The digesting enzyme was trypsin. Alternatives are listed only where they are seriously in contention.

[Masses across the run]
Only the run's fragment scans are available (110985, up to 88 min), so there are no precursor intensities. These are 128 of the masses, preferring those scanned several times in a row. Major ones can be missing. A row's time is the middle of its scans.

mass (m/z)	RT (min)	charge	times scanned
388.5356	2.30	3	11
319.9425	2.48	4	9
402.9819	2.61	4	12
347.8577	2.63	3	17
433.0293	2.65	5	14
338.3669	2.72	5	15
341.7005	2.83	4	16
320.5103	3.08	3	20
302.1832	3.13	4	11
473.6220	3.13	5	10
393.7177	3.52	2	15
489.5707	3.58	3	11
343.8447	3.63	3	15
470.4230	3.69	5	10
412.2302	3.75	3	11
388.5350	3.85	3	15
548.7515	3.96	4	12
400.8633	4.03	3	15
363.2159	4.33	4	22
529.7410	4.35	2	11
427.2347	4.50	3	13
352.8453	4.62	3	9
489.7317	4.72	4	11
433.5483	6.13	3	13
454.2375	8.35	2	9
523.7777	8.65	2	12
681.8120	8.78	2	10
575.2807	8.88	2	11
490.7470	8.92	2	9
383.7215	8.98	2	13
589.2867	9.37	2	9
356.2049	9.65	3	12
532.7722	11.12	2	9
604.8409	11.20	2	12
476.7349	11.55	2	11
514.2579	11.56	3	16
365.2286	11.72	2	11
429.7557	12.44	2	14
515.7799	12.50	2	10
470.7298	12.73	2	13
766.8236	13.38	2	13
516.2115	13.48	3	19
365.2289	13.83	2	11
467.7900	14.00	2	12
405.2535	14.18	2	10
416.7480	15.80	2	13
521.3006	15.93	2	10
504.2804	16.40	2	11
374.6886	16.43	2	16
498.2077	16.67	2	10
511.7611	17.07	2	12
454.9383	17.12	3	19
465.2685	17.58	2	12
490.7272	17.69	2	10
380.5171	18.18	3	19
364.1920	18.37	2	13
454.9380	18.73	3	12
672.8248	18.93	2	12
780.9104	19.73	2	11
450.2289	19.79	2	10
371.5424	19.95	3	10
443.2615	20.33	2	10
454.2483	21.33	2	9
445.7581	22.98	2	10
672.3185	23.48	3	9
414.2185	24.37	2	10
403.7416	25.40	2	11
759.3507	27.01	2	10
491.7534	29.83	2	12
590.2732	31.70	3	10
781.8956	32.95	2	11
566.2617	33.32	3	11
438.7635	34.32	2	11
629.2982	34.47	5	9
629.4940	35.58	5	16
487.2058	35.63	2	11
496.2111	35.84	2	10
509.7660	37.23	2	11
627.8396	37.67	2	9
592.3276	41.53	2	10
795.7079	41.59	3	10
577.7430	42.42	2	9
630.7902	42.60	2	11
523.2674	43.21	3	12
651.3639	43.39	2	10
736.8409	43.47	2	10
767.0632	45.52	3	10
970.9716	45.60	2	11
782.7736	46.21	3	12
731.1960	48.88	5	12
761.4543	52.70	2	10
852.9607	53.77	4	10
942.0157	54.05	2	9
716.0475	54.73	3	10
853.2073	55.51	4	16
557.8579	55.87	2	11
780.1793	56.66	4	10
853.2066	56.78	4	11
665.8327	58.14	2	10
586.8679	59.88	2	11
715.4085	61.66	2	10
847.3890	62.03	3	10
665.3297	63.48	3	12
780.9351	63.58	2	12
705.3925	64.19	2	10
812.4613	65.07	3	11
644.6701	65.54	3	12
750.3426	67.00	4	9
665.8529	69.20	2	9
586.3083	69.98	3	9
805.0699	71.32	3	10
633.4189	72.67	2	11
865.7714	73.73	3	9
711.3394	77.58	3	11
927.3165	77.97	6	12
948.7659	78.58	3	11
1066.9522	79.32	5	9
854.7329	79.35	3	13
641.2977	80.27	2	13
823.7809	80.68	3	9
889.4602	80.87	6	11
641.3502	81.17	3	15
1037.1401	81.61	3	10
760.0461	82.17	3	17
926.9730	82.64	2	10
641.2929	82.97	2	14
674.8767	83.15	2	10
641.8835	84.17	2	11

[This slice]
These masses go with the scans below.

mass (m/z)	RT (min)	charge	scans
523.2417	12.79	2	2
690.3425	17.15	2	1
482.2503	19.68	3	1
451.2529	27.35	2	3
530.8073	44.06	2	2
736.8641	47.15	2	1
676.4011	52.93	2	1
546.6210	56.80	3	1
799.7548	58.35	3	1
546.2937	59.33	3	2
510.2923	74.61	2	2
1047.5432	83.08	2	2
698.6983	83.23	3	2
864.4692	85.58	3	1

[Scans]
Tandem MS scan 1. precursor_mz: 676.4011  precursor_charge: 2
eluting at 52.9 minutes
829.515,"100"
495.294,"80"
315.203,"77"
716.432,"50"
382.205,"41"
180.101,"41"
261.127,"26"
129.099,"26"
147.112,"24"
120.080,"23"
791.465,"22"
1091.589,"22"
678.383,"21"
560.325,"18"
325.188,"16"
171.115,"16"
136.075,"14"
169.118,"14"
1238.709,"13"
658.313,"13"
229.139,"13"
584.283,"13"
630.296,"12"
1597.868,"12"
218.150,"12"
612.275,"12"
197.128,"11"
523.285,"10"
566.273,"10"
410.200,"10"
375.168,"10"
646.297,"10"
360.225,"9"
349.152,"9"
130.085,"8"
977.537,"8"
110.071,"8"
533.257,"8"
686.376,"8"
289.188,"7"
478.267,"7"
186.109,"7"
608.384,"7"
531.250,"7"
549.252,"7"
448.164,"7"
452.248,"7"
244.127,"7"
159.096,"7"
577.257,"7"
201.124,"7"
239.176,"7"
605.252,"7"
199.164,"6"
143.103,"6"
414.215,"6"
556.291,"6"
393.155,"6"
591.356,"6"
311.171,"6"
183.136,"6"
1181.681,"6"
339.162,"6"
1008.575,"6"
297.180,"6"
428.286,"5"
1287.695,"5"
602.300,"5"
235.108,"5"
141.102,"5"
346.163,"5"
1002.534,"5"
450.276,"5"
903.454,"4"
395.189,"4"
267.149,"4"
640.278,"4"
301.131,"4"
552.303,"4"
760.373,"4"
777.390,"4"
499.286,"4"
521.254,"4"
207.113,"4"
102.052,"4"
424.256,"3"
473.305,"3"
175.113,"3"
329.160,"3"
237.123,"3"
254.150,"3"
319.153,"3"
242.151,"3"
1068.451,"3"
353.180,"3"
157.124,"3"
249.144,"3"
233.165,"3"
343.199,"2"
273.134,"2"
Explained peaks: 147.112 y1 +K, 218.150 y2 +A, 289.188 y3 +A, 360.225 y4 +A, 473.305 y5 +L, 716.432 y8 +GVS, 829.515 y9 +L, 1181.681 y13, 591.356 y13²⁺, 1238.709 y14 +G, 171.115 b2 +LG, 242.151 b3 +A, 339.162 b4 +N(-nh3), 410.200 b5 +A, 523.285 b6 +I, 130.085 y1-NH3, 201.124 y2-NH3, 343.199 y4-NH3, 311.171 a4, 495.294 a6, 353.180 internal-AN(-nh3)AI
Likeliest peptide: LGAN(-nh3)AILGVSLAAAK (fair)

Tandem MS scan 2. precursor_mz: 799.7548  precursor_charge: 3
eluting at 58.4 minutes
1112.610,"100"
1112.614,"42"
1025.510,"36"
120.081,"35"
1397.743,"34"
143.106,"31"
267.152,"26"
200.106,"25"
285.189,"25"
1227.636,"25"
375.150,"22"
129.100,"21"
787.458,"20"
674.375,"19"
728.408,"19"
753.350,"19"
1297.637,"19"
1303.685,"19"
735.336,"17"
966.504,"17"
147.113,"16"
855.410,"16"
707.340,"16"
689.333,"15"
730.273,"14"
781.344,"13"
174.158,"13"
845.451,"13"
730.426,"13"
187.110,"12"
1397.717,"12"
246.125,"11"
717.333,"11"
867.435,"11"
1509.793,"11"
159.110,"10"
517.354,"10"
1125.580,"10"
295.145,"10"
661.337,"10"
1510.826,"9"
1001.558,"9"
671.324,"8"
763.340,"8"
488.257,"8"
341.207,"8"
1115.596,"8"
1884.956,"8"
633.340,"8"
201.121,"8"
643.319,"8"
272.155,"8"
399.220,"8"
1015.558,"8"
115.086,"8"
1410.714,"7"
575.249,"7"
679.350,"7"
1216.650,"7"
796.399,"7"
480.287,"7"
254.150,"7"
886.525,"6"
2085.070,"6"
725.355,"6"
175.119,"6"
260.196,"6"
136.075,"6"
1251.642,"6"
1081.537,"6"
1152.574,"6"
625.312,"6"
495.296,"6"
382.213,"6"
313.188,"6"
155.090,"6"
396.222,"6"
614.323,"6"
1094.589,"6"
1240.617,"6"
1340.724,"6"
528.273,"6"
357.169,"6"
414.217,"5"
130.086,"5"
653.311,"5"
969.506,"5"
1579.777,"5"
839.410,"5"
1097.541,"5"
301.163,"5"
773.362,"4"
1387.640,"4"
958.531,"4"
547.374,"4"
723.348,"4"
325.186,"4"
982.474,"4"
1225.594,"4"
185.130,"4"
Explained peaks: 147.113 y1 +K, 480.287 y4 +YAV, 730.426 y6 +HL, 845.451 y7 +D, 958.531 y8 +I, 1015.558 y9 +G, 1112.610 y10 +P, 1227.636 y11 +D, 614.323 y11²⁺, 1340.724 y12 +L, 1397.743 y13 +G, 1510.826 y14 +I, 1884.956 y17 +MNE, 2085.070 y19 +TV, 200.106 b3 +AAG, 313.188 b4 +I, 130.086 y1-NH3, 396.222 b5-H2O, 495.296 b6-H2O, 115.086 a2, 633.340 internal-PGIDHL, 136.075 Imm-Y
Likeliest peptide: AAGITVMNEIGLDPGIDHLYAVK (firm)

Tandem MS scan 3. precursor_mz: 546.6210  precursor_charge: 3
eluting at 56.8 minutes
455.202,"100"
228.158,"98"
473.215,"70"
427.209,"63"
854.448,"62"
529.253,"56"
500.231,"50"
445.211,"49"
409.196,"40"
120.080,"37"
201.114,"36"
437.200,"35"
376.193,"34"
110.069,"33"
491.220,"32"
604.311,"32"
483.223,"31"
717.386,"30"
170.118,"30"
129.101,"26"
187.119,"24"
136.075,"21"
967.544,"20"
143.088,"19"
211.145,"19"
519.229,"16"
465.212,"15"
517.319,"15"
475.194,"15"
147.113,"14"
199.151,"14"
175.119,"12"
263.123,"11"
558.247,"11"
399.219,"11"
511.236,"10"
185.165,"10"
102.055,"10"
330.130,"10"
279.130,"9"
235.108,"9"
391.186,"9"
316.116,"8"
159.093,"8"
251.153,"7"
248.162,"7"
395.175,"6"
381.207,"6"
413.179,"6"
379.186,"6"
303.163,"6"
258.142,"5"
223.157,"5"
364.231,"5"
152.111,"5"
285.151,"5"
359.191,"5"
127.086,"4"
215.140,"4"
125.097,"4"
Explained peaks: 175.119 y1 +R, 376.193 y3 +SN, 491.220 y4 +N(deam), 604.311 y5 +I, 717.386 y6 +L, 854.448 y7 +H, 967.544 y8 +I, 558.247 b5, 473.215 y4-H2O, 316.116 internal-DAE, 330.130 internal-AEE, 102.055 Imm-E, 110.069 Imm-H
Likeliest peptide: IDAEELIHLIN(deam)SNR (good)

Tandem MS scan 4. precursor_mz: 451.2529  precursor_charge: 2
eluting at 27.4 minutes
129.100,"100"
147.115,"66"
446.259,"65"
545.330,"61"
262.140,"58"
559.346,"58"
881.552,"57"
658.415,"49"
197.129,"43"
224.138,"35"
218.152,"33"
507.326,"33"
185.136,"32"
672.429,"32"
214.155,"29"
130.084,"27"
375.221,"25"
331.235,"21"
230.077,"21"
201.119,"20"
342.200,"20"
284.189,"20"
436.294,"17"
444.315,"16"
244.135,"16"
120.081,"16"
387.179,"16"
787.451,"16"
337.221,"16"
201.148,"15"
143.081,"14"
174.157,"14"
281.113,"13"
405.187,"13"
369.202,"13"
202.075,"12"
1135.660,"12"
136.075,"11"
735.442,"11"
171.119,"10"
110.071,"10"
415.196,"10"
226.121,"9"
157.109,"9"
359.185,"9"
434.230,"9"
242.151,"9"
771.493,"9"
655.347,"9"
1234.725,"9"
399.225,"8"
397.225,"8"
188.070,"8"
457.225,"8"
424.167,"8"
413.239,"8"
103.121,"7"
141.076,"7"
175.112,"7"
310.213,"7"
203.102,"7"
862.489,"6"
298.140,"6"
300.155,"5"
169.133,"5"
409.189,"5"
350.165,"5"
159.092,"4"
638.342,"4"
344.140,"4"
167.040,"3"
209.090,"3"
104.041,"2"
Explained peaks: 147.115 y1 +K, 218.152 y2 +A, 331.235 y3 +L, 444.315 y4 +L, 559.346 y5 +D, 672.429 y6 +I, 787.451 y7 +D, 230.077 b2 +ND
Likeliest peptide: NDIDLLAK (firm)

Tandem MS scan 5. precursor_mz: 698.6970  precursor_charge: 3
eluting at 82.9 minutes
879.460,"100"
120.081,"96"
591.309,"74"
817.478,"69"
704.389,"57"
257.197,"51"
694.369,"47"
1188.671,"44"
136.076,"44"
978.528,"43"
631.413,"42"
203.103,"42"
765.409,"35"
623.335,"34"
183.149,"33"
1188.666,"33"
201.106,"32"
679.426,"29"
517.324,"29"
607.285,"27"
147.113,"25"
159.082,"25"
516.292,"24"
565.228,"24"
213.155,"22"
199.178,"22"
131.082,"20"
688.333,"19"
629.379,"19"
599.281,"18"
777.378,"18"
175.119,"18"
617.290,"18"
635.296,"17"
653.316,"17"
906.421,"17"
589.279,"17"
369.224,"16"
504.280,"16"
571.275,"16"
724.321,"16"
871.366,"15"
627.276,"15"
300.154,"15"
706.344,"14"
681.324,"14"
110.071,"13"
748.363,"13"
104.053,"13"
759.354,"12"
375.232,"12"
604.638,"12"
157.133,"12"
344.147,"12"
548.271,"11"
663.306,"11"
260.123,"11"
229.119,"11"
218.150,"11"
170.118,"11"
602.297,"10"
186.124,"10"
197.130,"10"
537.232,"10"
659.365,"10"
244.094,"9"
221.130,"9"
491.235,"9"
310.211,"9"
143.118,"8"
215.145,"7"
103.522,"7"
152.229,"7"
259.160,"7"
Explained peaks: 147.113 y1 +K, 623.335 y5, 694.369 y6 +A, 765.409 y7 +A, 879.460 y8 +N, 978.528 y9 +V, 1188.666 y11 +PL, 659.365 y12²⁺ +E, 260.123 b3 +SAT, 706.344 b7, 777.378 b8 +A, 906.421 b9 +E, 688.333 b7-H2O, 759.354 b8-H2O, 131.082 a2, 300.154 internal-AEV, 310.211 internal-PLV, 120.081 Imm-F, 136.076 Imm-Y
Likeliest peptide: SATFAEVAEPLVNAAYEAIK (firm)

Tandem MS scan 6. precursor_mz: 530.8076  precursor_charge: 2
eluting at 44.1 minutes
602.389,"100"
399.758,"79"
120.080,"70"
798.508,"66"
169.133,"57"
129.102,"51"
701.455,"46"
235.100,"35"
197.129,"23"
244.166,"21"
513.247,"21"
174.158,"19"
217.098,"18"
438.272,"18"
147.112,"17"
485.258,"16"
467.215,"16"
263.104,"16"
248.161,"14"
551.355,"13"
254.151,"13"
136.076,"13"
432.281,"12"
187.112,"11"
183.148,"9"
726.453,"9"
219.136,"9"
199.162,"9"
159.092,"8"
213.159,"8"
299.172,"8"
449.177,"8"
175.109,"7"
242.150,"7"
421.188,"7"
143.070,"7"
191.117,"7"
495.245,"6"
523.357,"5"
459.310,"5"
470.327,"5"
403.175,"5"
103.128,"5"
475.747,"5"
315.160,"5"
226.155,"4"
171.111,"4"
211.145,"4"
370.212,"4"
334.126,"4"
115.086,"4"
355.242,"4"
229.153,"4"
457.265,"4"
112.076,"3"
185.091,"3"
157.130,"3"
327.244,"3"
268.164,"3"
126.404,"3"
Explained peaks: 147.112 y1 +K, 248.161 y2 +T, 432.281 y4 +AL, 602.389 y6 +GL, 701.455 y7 +V, 798.508 y8 +P, 399.758 y8²⁺, 263.104 b2 +FD, 129.102 y1-H2O, 169.133 internal-PV-CO, 197.129 internal-PV, 242.150 internal-GLA, 254.151 internal-PVG, 438.272 internal-PVGLA, 551.355 internal-PVGLAL, 120.080 Imm-F
Likeliest peptide: FDPVGLALTK (firm)

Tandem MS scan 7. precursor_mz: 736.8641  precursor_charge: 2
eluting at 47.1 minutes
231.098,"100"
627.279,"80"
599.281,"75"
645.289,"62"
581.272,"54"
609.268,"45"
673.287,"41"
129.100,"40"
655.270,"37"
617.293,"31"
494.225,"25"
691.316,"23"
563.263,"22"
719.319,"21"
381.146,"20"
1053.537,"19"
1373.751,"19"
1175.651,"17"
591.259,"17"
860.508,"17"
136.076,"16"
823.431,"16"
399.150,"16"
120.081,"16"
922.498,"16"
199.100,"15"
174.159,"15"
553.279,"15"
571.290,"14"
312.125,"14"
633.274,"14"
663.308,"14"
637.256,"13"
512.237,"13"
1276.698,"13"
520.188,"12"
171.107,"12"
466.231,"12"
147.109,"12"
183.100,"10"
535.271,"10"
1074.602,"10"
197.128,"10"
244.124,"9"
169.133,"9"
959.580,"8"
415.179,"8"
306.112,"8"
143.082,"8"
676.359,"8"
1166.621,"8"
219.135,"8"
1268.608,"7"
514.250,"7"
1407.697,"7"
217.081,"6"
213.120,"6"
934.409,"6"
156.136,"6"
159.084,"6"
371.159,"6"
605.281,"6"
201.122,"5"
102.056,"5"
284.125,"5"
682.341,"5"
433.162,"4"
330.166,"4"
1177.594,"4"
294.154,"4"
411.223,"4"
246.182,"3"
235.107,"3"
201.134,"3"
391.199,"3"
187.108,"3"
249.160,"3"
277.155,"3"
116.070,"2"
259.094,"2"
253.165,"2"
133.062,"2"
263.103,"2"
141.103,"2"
Explained peaks: 676.359 y6, 823.431 y7 +F, 922.498 y8 +V, 1053.537 y9 +M, 1166.621 y10 +I, 306.112 b3 +TGM(ox), 102.056 Imm-E, 120.081 Imm-F
Likeliest peptide: TGM(ox)IMVFGEITTR picked at isotope +1 (tentative)

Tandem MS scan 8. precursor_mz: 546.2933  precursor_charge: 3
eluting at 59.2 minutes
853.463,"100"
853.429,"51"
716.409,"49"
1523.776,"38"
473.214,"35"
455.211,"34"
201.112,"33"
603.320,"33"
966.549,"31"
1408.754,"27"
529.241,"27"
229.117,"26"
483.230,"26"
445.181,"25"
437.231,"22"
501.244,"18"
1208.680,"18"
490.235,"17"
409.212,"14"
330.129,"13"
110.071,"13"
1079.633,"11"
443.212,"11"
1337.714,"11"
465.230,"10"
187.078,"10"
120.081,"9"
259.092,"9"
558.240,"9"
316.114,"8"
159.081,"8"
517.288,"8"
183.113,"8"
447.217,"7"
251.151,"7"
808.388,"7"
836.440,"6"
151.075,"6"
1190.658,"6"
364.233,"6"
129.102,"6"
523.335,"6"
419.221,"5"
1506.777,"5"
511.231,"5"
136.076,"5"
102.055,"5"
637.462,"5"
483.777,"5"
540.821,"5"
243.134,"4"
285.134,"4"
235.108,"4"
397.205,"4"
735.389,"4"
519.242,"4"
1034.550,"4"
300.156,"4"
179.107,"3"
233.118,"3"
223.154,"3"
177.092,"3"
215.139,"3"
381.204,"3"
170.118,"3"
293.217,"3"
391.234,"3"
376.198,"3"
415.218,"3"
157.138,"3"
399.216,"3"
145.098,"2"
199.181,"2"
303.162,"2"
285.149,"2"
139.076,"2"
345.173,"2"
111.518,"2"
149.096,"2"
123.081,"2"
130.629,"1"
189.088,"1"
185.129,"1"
Relative to scan 3, this peptide measures about 0.98 Da lighter. Shared peaks include that scan's b5 and y3. Moved by the same mass: scan 3's y4 to 490.235, y5 to 603.320, y6 to 716.409, y7 to 853.463, y8 to 966.549.
Explained peaks: 376.198 y3 +SNR, 490.235 y4 +N, 603.320 y5 +I, 716.409 y6 +L, 853.463 y7 +H, 966.549 y8 +I, 483.777 y8²⁺, 1079.633 y9 +L, 1208.680 y10 +E, 1337.714 y11 +E, 1408.754 y12 +A, 1523.776 y13 +D, 229.117 b2 +ID, 300.156 b3 +A, 558.240 b5 +EE, 1034.550 b9, 473.214 y4-NH3, 836.440 y7-NH3, 1190.658 y10-H2O, 215.139 internal-EL-CO, 223.154 internal-IH-CO, 243.134 internal-EL, 251.151 internal-IH, 259.092 internal-EE, 316.114 internal-DAE, 330.129 internal-AEE, 364.233 internal-LIH, 443.212 internal-AEEL, 102.055 Imm-E, 110.071 Imm-H
Likeliest peptide: IDAEELIHLINSNR (firm)

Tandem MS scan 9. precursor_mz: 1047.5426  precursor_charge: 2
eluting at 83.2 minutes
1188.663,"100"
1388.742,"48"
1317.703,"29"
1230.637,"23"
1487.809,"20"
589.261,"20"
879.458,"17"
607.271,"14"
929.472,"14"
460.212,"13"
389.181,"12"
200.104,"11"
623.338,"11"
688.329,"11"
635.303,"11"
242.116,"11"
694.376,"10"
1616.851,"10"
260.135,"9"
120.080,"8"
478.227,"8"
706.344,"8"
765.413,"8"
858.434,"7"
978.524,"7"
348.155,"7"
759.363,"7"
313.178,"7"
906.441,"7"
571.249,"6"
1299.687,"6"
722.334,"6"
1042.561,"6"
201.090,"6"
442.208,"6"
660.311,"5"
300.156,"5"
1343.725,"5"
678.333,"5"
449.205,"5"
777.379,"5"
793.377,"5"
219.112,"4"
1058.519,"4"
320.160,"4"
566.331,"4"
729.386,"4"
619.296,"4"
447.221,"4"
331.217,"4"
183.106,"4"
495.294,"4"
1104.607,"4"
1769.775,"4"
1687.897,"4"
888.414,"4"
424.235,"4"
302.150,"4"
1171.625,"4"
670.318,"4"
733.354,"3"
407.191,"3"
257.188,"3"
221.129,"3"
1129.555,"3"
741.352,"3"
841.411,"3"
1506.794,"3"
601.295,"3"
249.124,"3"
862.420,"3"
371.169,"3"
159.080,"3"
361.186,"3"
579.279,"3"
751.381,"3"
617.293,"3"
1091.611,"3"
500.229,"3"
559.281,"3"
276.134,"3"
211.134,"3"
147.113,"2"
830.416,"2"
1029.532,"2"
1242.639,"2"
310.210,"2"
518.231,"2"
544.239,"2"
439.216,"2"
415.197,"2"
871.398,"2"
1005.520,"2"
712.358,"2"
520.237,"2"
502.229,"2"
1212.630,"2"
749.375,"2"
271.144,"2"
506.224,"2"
Same neutral mass as scan 5, in a different charge state and at about the same time. Shared peaks include that scan's b8, y1, y5, y6, y7, y8, y9 and y11.
Explained peaks: 147.113 y1 +K, 623.338 y5, 694.376 y6 +A, 765.413 y7 +A, 879.458 y8 +N, 978.524 y9 +V, 1091.611 y10 +L, 1188.663 y11 +P, 1317.703 y12 +E, 1388.742 y13 +A, 1487.809 y14 +V, 1616.851 y15 +E, 1687.897 y16 +A, 407.191 b4, 478.227 b5 +A, 607.271 b6 +E, 706.344 b7 +V, 777.379 b8 +A, 1171.625 y11-NH3, 1299.687 y12-H2O, 242.116 b3-H2O, 389.181 b4-H2O, 589.261 b6-H2O, 688.329 b7-H2O, 759.363 b8-H2O, 888.414 b9-H2O, 579.279 a6, 219.112 internal-FA, 221.129 internal-TF-CO, 249.124 internal-TF, 300.156 internal-AEV, 302.150 internal-ATF-H2O, 310.210 internal-PLV, 320.160 internal-ATF, 348.155 internal-FAE, 447.221 internal-FAEV, 449.205 internal-TFAE, 495.294 internal-PLVNA, 566.331 internal-PLVNAA, 120.080 Imm-F
Likeliest peptide: SATFAEVAEPLVNAAYEAIK (firm)

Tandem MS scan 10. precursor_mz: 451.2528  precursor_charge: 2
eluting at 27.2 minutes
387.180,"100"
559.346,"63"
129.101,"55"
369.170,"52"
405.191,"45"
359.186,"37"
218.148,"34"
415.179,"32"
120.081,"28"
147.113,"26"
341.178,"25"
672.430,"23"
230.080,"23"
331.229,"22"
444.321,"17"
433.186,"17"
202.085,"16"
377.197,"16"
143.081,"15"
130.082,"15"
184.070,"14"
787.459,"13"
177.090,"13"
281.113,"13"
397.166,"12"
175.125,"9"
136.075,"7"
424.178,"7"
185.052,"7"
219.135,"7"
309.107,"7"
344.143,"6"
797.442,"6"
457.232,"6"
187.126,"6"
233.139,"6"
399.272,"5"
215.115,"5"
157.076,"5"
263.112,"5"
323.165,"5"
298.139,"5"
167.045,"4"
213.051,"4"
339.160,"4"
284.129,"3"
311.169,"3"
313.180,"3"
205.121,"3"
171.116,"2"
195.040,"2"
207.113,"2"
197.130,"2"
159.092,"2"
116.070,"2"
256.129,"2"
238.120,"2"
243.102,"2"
Same precursor as scan 4 and at about the same time. Recurring here: scan 4's b2, y1, y2, y3, y4, y5, y6 and y7.
Explained peaks: 147.113 y1 +K, 218.148 y2 +A, 331.229 y3 +L, 444.321 y4 +L, 559.346 y5 +D, 672.430 y6 +I, 787.459 y7 +D, 230.080 b2 +ND, 129.101 y1-H2O, 213.051 b2-NH3, 202.085 a2, 344.143 internal-DID, 457.232 internal-DIDL
Likeliest peptide: NDIDLLAK (firm)

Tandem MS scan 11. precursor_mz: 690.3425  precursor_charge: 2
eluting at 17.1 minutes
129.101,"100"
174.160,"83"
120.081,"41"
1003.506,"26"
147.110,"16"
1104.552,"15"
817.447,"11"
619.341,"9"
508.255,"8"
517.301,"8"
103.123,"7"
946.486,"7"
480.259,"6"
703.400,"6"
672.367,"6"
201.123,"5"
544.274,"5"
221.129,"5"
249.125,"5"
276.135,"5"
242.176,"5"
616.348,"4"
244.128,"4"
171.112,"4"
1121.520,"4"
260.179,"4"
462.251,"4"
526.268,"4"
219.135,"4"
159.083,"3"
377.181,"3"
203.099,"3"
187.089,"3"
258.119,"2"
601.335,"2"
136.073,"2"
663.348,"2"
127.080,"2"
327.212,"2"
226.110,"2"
Explained peaks: 147.110 y1 +K, 517.301 y4 +EQI, 703.400 y6 +SV, 817.447 y7 +N, 946.486 y8 +E, 1003.506 y9 +G, 1104.552 y10 +T, 276.135 b3 +GAF, 377.181 b4 +T, 129.101 y1-H2O, 544.274 y10-NH3²⁺, 258.119 b3-H2O, 120.081 Imm-F
Likeliest peptide: GAFTGENSVEQIK (firm)

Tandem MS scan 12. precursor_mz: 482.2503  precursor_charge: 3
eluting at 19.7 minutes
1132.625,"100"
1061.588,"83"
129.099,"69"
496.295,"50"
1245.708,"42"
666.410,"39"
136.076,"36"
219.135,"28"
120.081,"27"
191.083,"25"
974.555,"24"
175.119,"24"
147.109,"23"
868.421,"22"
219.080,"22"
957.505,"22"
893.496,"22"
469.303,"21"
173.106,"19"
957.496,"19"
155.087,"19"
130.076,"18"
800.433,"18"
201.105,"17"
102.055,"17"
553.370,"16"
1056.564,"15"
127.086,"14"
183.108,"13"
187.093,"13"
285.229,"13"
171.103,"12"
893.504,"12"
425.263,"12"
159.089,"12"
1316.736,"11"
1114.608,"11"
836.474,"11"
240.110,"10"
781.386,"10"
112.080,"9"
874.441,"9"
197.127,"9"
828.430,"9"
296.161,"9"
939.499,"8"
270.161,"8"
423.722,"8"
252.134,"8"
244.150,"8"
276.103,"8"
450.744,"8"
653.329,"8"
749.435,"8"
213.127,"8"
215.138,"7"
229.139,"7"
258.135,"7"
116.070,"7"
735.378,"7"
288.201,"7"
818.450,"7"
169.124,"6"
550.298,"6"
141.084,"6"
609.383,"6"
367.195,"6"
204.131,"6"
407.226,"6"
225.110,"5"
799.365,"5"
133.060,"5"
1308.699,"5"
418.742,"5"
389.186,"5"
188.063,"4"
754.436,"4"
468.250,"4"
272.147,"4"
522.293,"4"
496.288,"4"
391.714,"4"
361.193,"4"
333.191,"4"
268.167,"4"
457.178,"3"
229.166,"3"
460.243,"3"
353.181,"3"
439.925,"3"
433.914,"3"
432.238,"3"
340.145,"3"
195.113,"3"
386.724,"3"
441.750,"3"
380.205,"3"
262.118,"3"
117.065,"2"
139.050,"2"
Explained peaks: none
Likeliest peptide: no reliable match

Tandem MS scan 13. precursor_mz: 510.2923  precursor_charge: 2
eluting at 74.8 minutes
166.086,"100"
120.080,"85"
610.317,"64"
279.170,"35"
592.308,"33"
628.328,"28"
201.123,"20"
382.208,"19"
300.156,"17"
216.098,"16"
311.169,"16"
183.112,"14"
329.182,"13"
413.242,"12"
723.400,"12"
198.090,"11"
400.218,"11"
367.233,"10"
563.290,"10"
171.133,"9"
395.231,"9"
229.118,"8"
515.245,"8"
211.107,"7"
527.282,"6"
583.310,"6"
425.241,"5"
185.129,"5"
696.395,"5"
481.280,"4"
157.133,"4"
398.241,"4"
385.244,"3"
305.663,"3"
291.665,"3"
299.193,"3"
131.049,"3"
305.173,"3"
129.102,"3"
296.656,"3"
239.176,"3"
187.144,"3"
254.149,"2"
Explained peaks: 166.086 y1 +F, 279.170 y2 +I, 229.118 b2 +EV, 300.156 b3 +A, 413.242 b4 +L, 527.282 b5 +N, 628.328 b6 +T, 211.107 b2-H2O, 395.231 b4-H2O, 610.317 b6-H2O, 723.400 b7-H2O, 201.123 a2, 385.244 a4, 157.133 internal-AL-CO, 185.129 internal-AL, 216.098 internal-NT, 311.169 internal-LNT-H2O, 329.182 internal-LNT, 398.241 internal-VALN, 400.218 internal-ALNT, 120.080 Imm-F
Likeliest peptide: EVALNTIIF (firm)

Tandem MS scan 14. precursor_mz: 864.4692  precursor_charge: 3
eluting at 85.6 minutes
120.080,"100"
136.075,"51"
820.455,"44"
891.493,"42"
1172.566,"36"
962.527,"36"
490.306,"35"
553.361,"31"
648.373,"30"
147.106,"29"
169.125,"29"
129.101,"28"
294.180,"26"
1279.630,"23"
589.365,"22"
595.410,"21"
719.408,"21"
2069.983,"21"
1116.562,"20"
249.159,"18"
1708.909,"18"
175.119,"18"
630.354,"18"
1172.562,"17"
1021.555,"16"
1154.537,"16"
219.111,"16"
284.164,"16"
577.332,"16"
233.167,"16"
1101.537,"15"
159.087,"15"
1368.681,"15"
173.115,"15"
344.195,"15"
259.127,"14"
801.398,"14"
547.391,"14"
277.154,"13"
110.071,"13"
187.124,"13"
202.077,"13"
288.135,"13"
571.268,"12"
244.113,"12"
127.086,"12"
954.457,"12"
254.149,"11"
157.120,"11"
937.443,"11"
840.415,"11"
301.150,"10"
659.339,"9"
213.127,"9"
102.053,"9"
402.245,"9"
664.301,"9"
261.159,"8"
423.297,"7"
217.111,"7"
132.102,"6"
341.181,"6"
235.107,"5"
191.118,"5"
Explained peaks: 294.180 y2 +FK, 490.306 y4 +PV, 577.332 y5 +S, 648.373 y6 +A, 719.408 y7 +A, 820.455 y8 +T, 891.493 y9 +A, 962.527 y10 +A, 277.154 b2 +YL, 840.415 b7, 954.457 b8 +N, 1101.537 b9 +F, 1172.562 b10 +A, 1368.681 b12 +PV, 129.101 y1-H2O, 630.354 y6-H2O, 937.443 b8-NH3, 1154.537 b10-H2O, 249.159 a2, 191.118 internal-FA-CO, 219.111 internal-FA, 233.167 internal-FL-CO, 261.159 internal-FL, 344.195 internal-PVF, 120.080 Imm-F, 136.075 Imm-Y
Likeliest peptide: YLYDTLANFAPVFLAATAASPVFK picked at isotope +1 (good)

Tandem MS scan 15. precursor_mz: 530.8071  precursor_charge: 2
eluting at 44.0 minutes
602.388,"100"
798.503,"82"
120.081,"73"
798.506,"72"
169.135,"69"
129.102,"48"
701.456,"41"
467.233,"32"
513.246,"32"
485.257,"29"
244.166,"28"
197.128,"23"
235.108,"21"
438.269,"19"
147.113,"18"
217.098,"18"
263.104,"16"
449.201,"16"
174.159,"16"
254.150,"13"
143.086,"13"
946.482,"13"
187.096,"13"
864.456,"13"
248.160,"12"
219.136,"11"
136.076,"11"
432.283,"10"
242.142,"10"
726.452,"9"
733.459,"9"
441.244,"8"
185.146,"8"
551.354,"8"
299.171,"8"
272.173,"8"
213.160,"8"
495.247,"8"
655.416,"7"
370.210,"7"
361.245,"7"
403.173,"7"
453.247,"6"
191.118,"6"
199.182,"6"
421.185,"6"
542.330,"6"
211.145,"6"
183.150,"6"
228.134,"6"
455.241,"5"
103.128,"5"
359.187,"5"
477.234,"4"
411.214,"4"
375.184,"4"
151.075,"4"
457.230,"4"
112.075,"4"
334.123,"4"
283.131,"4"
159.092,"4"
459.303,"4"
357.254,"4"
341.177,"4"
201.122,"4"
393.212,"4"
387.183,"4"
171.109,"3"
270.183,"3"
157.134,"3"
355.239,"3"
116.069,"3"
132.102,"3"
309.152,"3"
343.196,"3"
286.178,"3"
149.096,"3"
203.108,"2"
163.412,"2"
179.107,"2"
The same precursor as scan 6 and at about the same time. The peaks in common include scan 6's b2, y1, y2, y4, y6, y7 and y8.
Explained peaks: 147.113 y1 +K, 248.160 y2 +T, 361.245 y3 +L, 432.283 y4 +A, 602.388 y6 +GL, 701.456 y7 +V, 798.506 y8 +P, 263.104 b2 +FD, 129.102 y1-H2O, 235.108 a2, 254.150 internal-PVG, 270.183 internal-VGL, 286.178 internal-ALT, 438.269 internal-PVGLA, 551.354 internal-PVGLAL, 120.081 Imm-F
Likeliest peptide: FDPVGLALTK (firm)

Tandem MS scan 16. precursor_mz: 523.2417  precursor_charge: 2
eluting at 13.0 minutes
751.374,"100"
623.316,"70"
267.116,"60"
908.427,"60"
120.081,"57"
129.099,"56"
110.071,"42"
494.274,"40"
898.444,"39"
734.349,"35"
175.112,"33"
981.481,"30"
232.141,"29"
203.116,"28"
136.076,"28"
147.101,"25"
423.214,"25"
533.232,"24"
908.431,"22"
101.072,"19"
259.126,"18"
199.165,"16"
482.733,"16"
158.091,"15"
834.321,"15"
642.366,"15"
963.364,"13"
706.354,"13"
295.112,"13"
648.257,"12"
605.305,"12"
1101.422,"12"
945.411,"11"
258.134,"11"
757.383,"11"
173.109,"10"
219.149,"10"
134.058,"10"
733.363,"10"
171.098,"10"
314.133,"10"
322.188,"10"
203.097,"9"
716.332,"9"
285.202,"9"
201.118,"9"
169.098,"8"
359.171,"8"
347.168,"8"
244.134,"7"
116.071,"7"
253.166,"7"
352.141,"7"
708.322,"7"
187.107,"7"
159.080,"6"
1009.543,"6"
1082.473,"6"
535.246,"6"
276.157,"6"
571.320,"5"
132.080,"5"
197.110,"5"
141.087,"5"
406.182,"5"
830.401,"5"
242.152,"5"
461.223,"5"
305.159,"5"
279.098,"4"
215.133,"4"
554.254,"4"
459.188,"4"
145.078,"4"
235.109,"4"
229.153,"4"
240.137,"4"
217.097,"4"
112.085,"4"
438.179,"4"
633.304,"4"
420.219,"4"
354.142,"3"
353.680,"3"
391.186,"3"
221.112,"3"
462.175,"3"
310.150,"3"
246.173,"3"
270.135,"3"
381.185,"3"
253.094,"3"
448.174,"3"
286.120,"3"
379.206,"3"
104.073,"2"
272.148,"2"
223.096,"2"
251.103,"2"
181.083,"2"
Explained peaks: 322.188 y2 +FR, 494.274 y4 +AT, 623.316 y5 +E, 751.374 y6 +Q, 898.444 y7 +F, 295.112 b2 +M(ox)F, 158.091 y1-NH3, 305.159 y2-NH3, 605.305 y5-H2O, 733.363 y6-H2O, 734.349 y6-NH3, 359.171 b3-CH4SO, 267.116 a2, 101.072 Imm-Q, 120.081 Imm-F
Likeliest peptide: M(ox)FQEATFR (firm)

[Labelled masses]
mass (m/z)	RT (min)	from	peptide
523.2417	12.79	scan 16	M(ox)FQEATFR
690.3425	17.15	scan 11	GAFTGENSVEQIK
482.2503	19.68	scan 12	unlabelled
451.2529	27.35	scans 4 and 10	NDIDLLAK
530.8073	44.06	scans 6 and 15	FDPVGLALTK
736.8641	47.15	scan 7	TGM(ox)IMVFGEITTR picked at isotope +1 (only a guess)
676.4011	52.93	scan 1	LGAN(-nh3)AILGVSLAAAK (uncertain)
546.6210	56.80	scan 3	IDAEELIHLIN(deam)SNR
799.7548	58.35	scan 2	AAGITVMNEIGLDPGIDHLYAVK
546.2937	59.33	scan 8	IDAEELIHLINSNR
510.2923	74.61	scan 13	EVALNTIIF
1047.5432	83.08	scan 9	SATFAEVAEPLVNAAYEAIK
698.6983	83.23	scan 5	SATFAEVAEPLVNAAYEAIK
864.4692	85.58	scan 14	YLYDTLANFAPVFLAATAASPVFK picked at isotope +1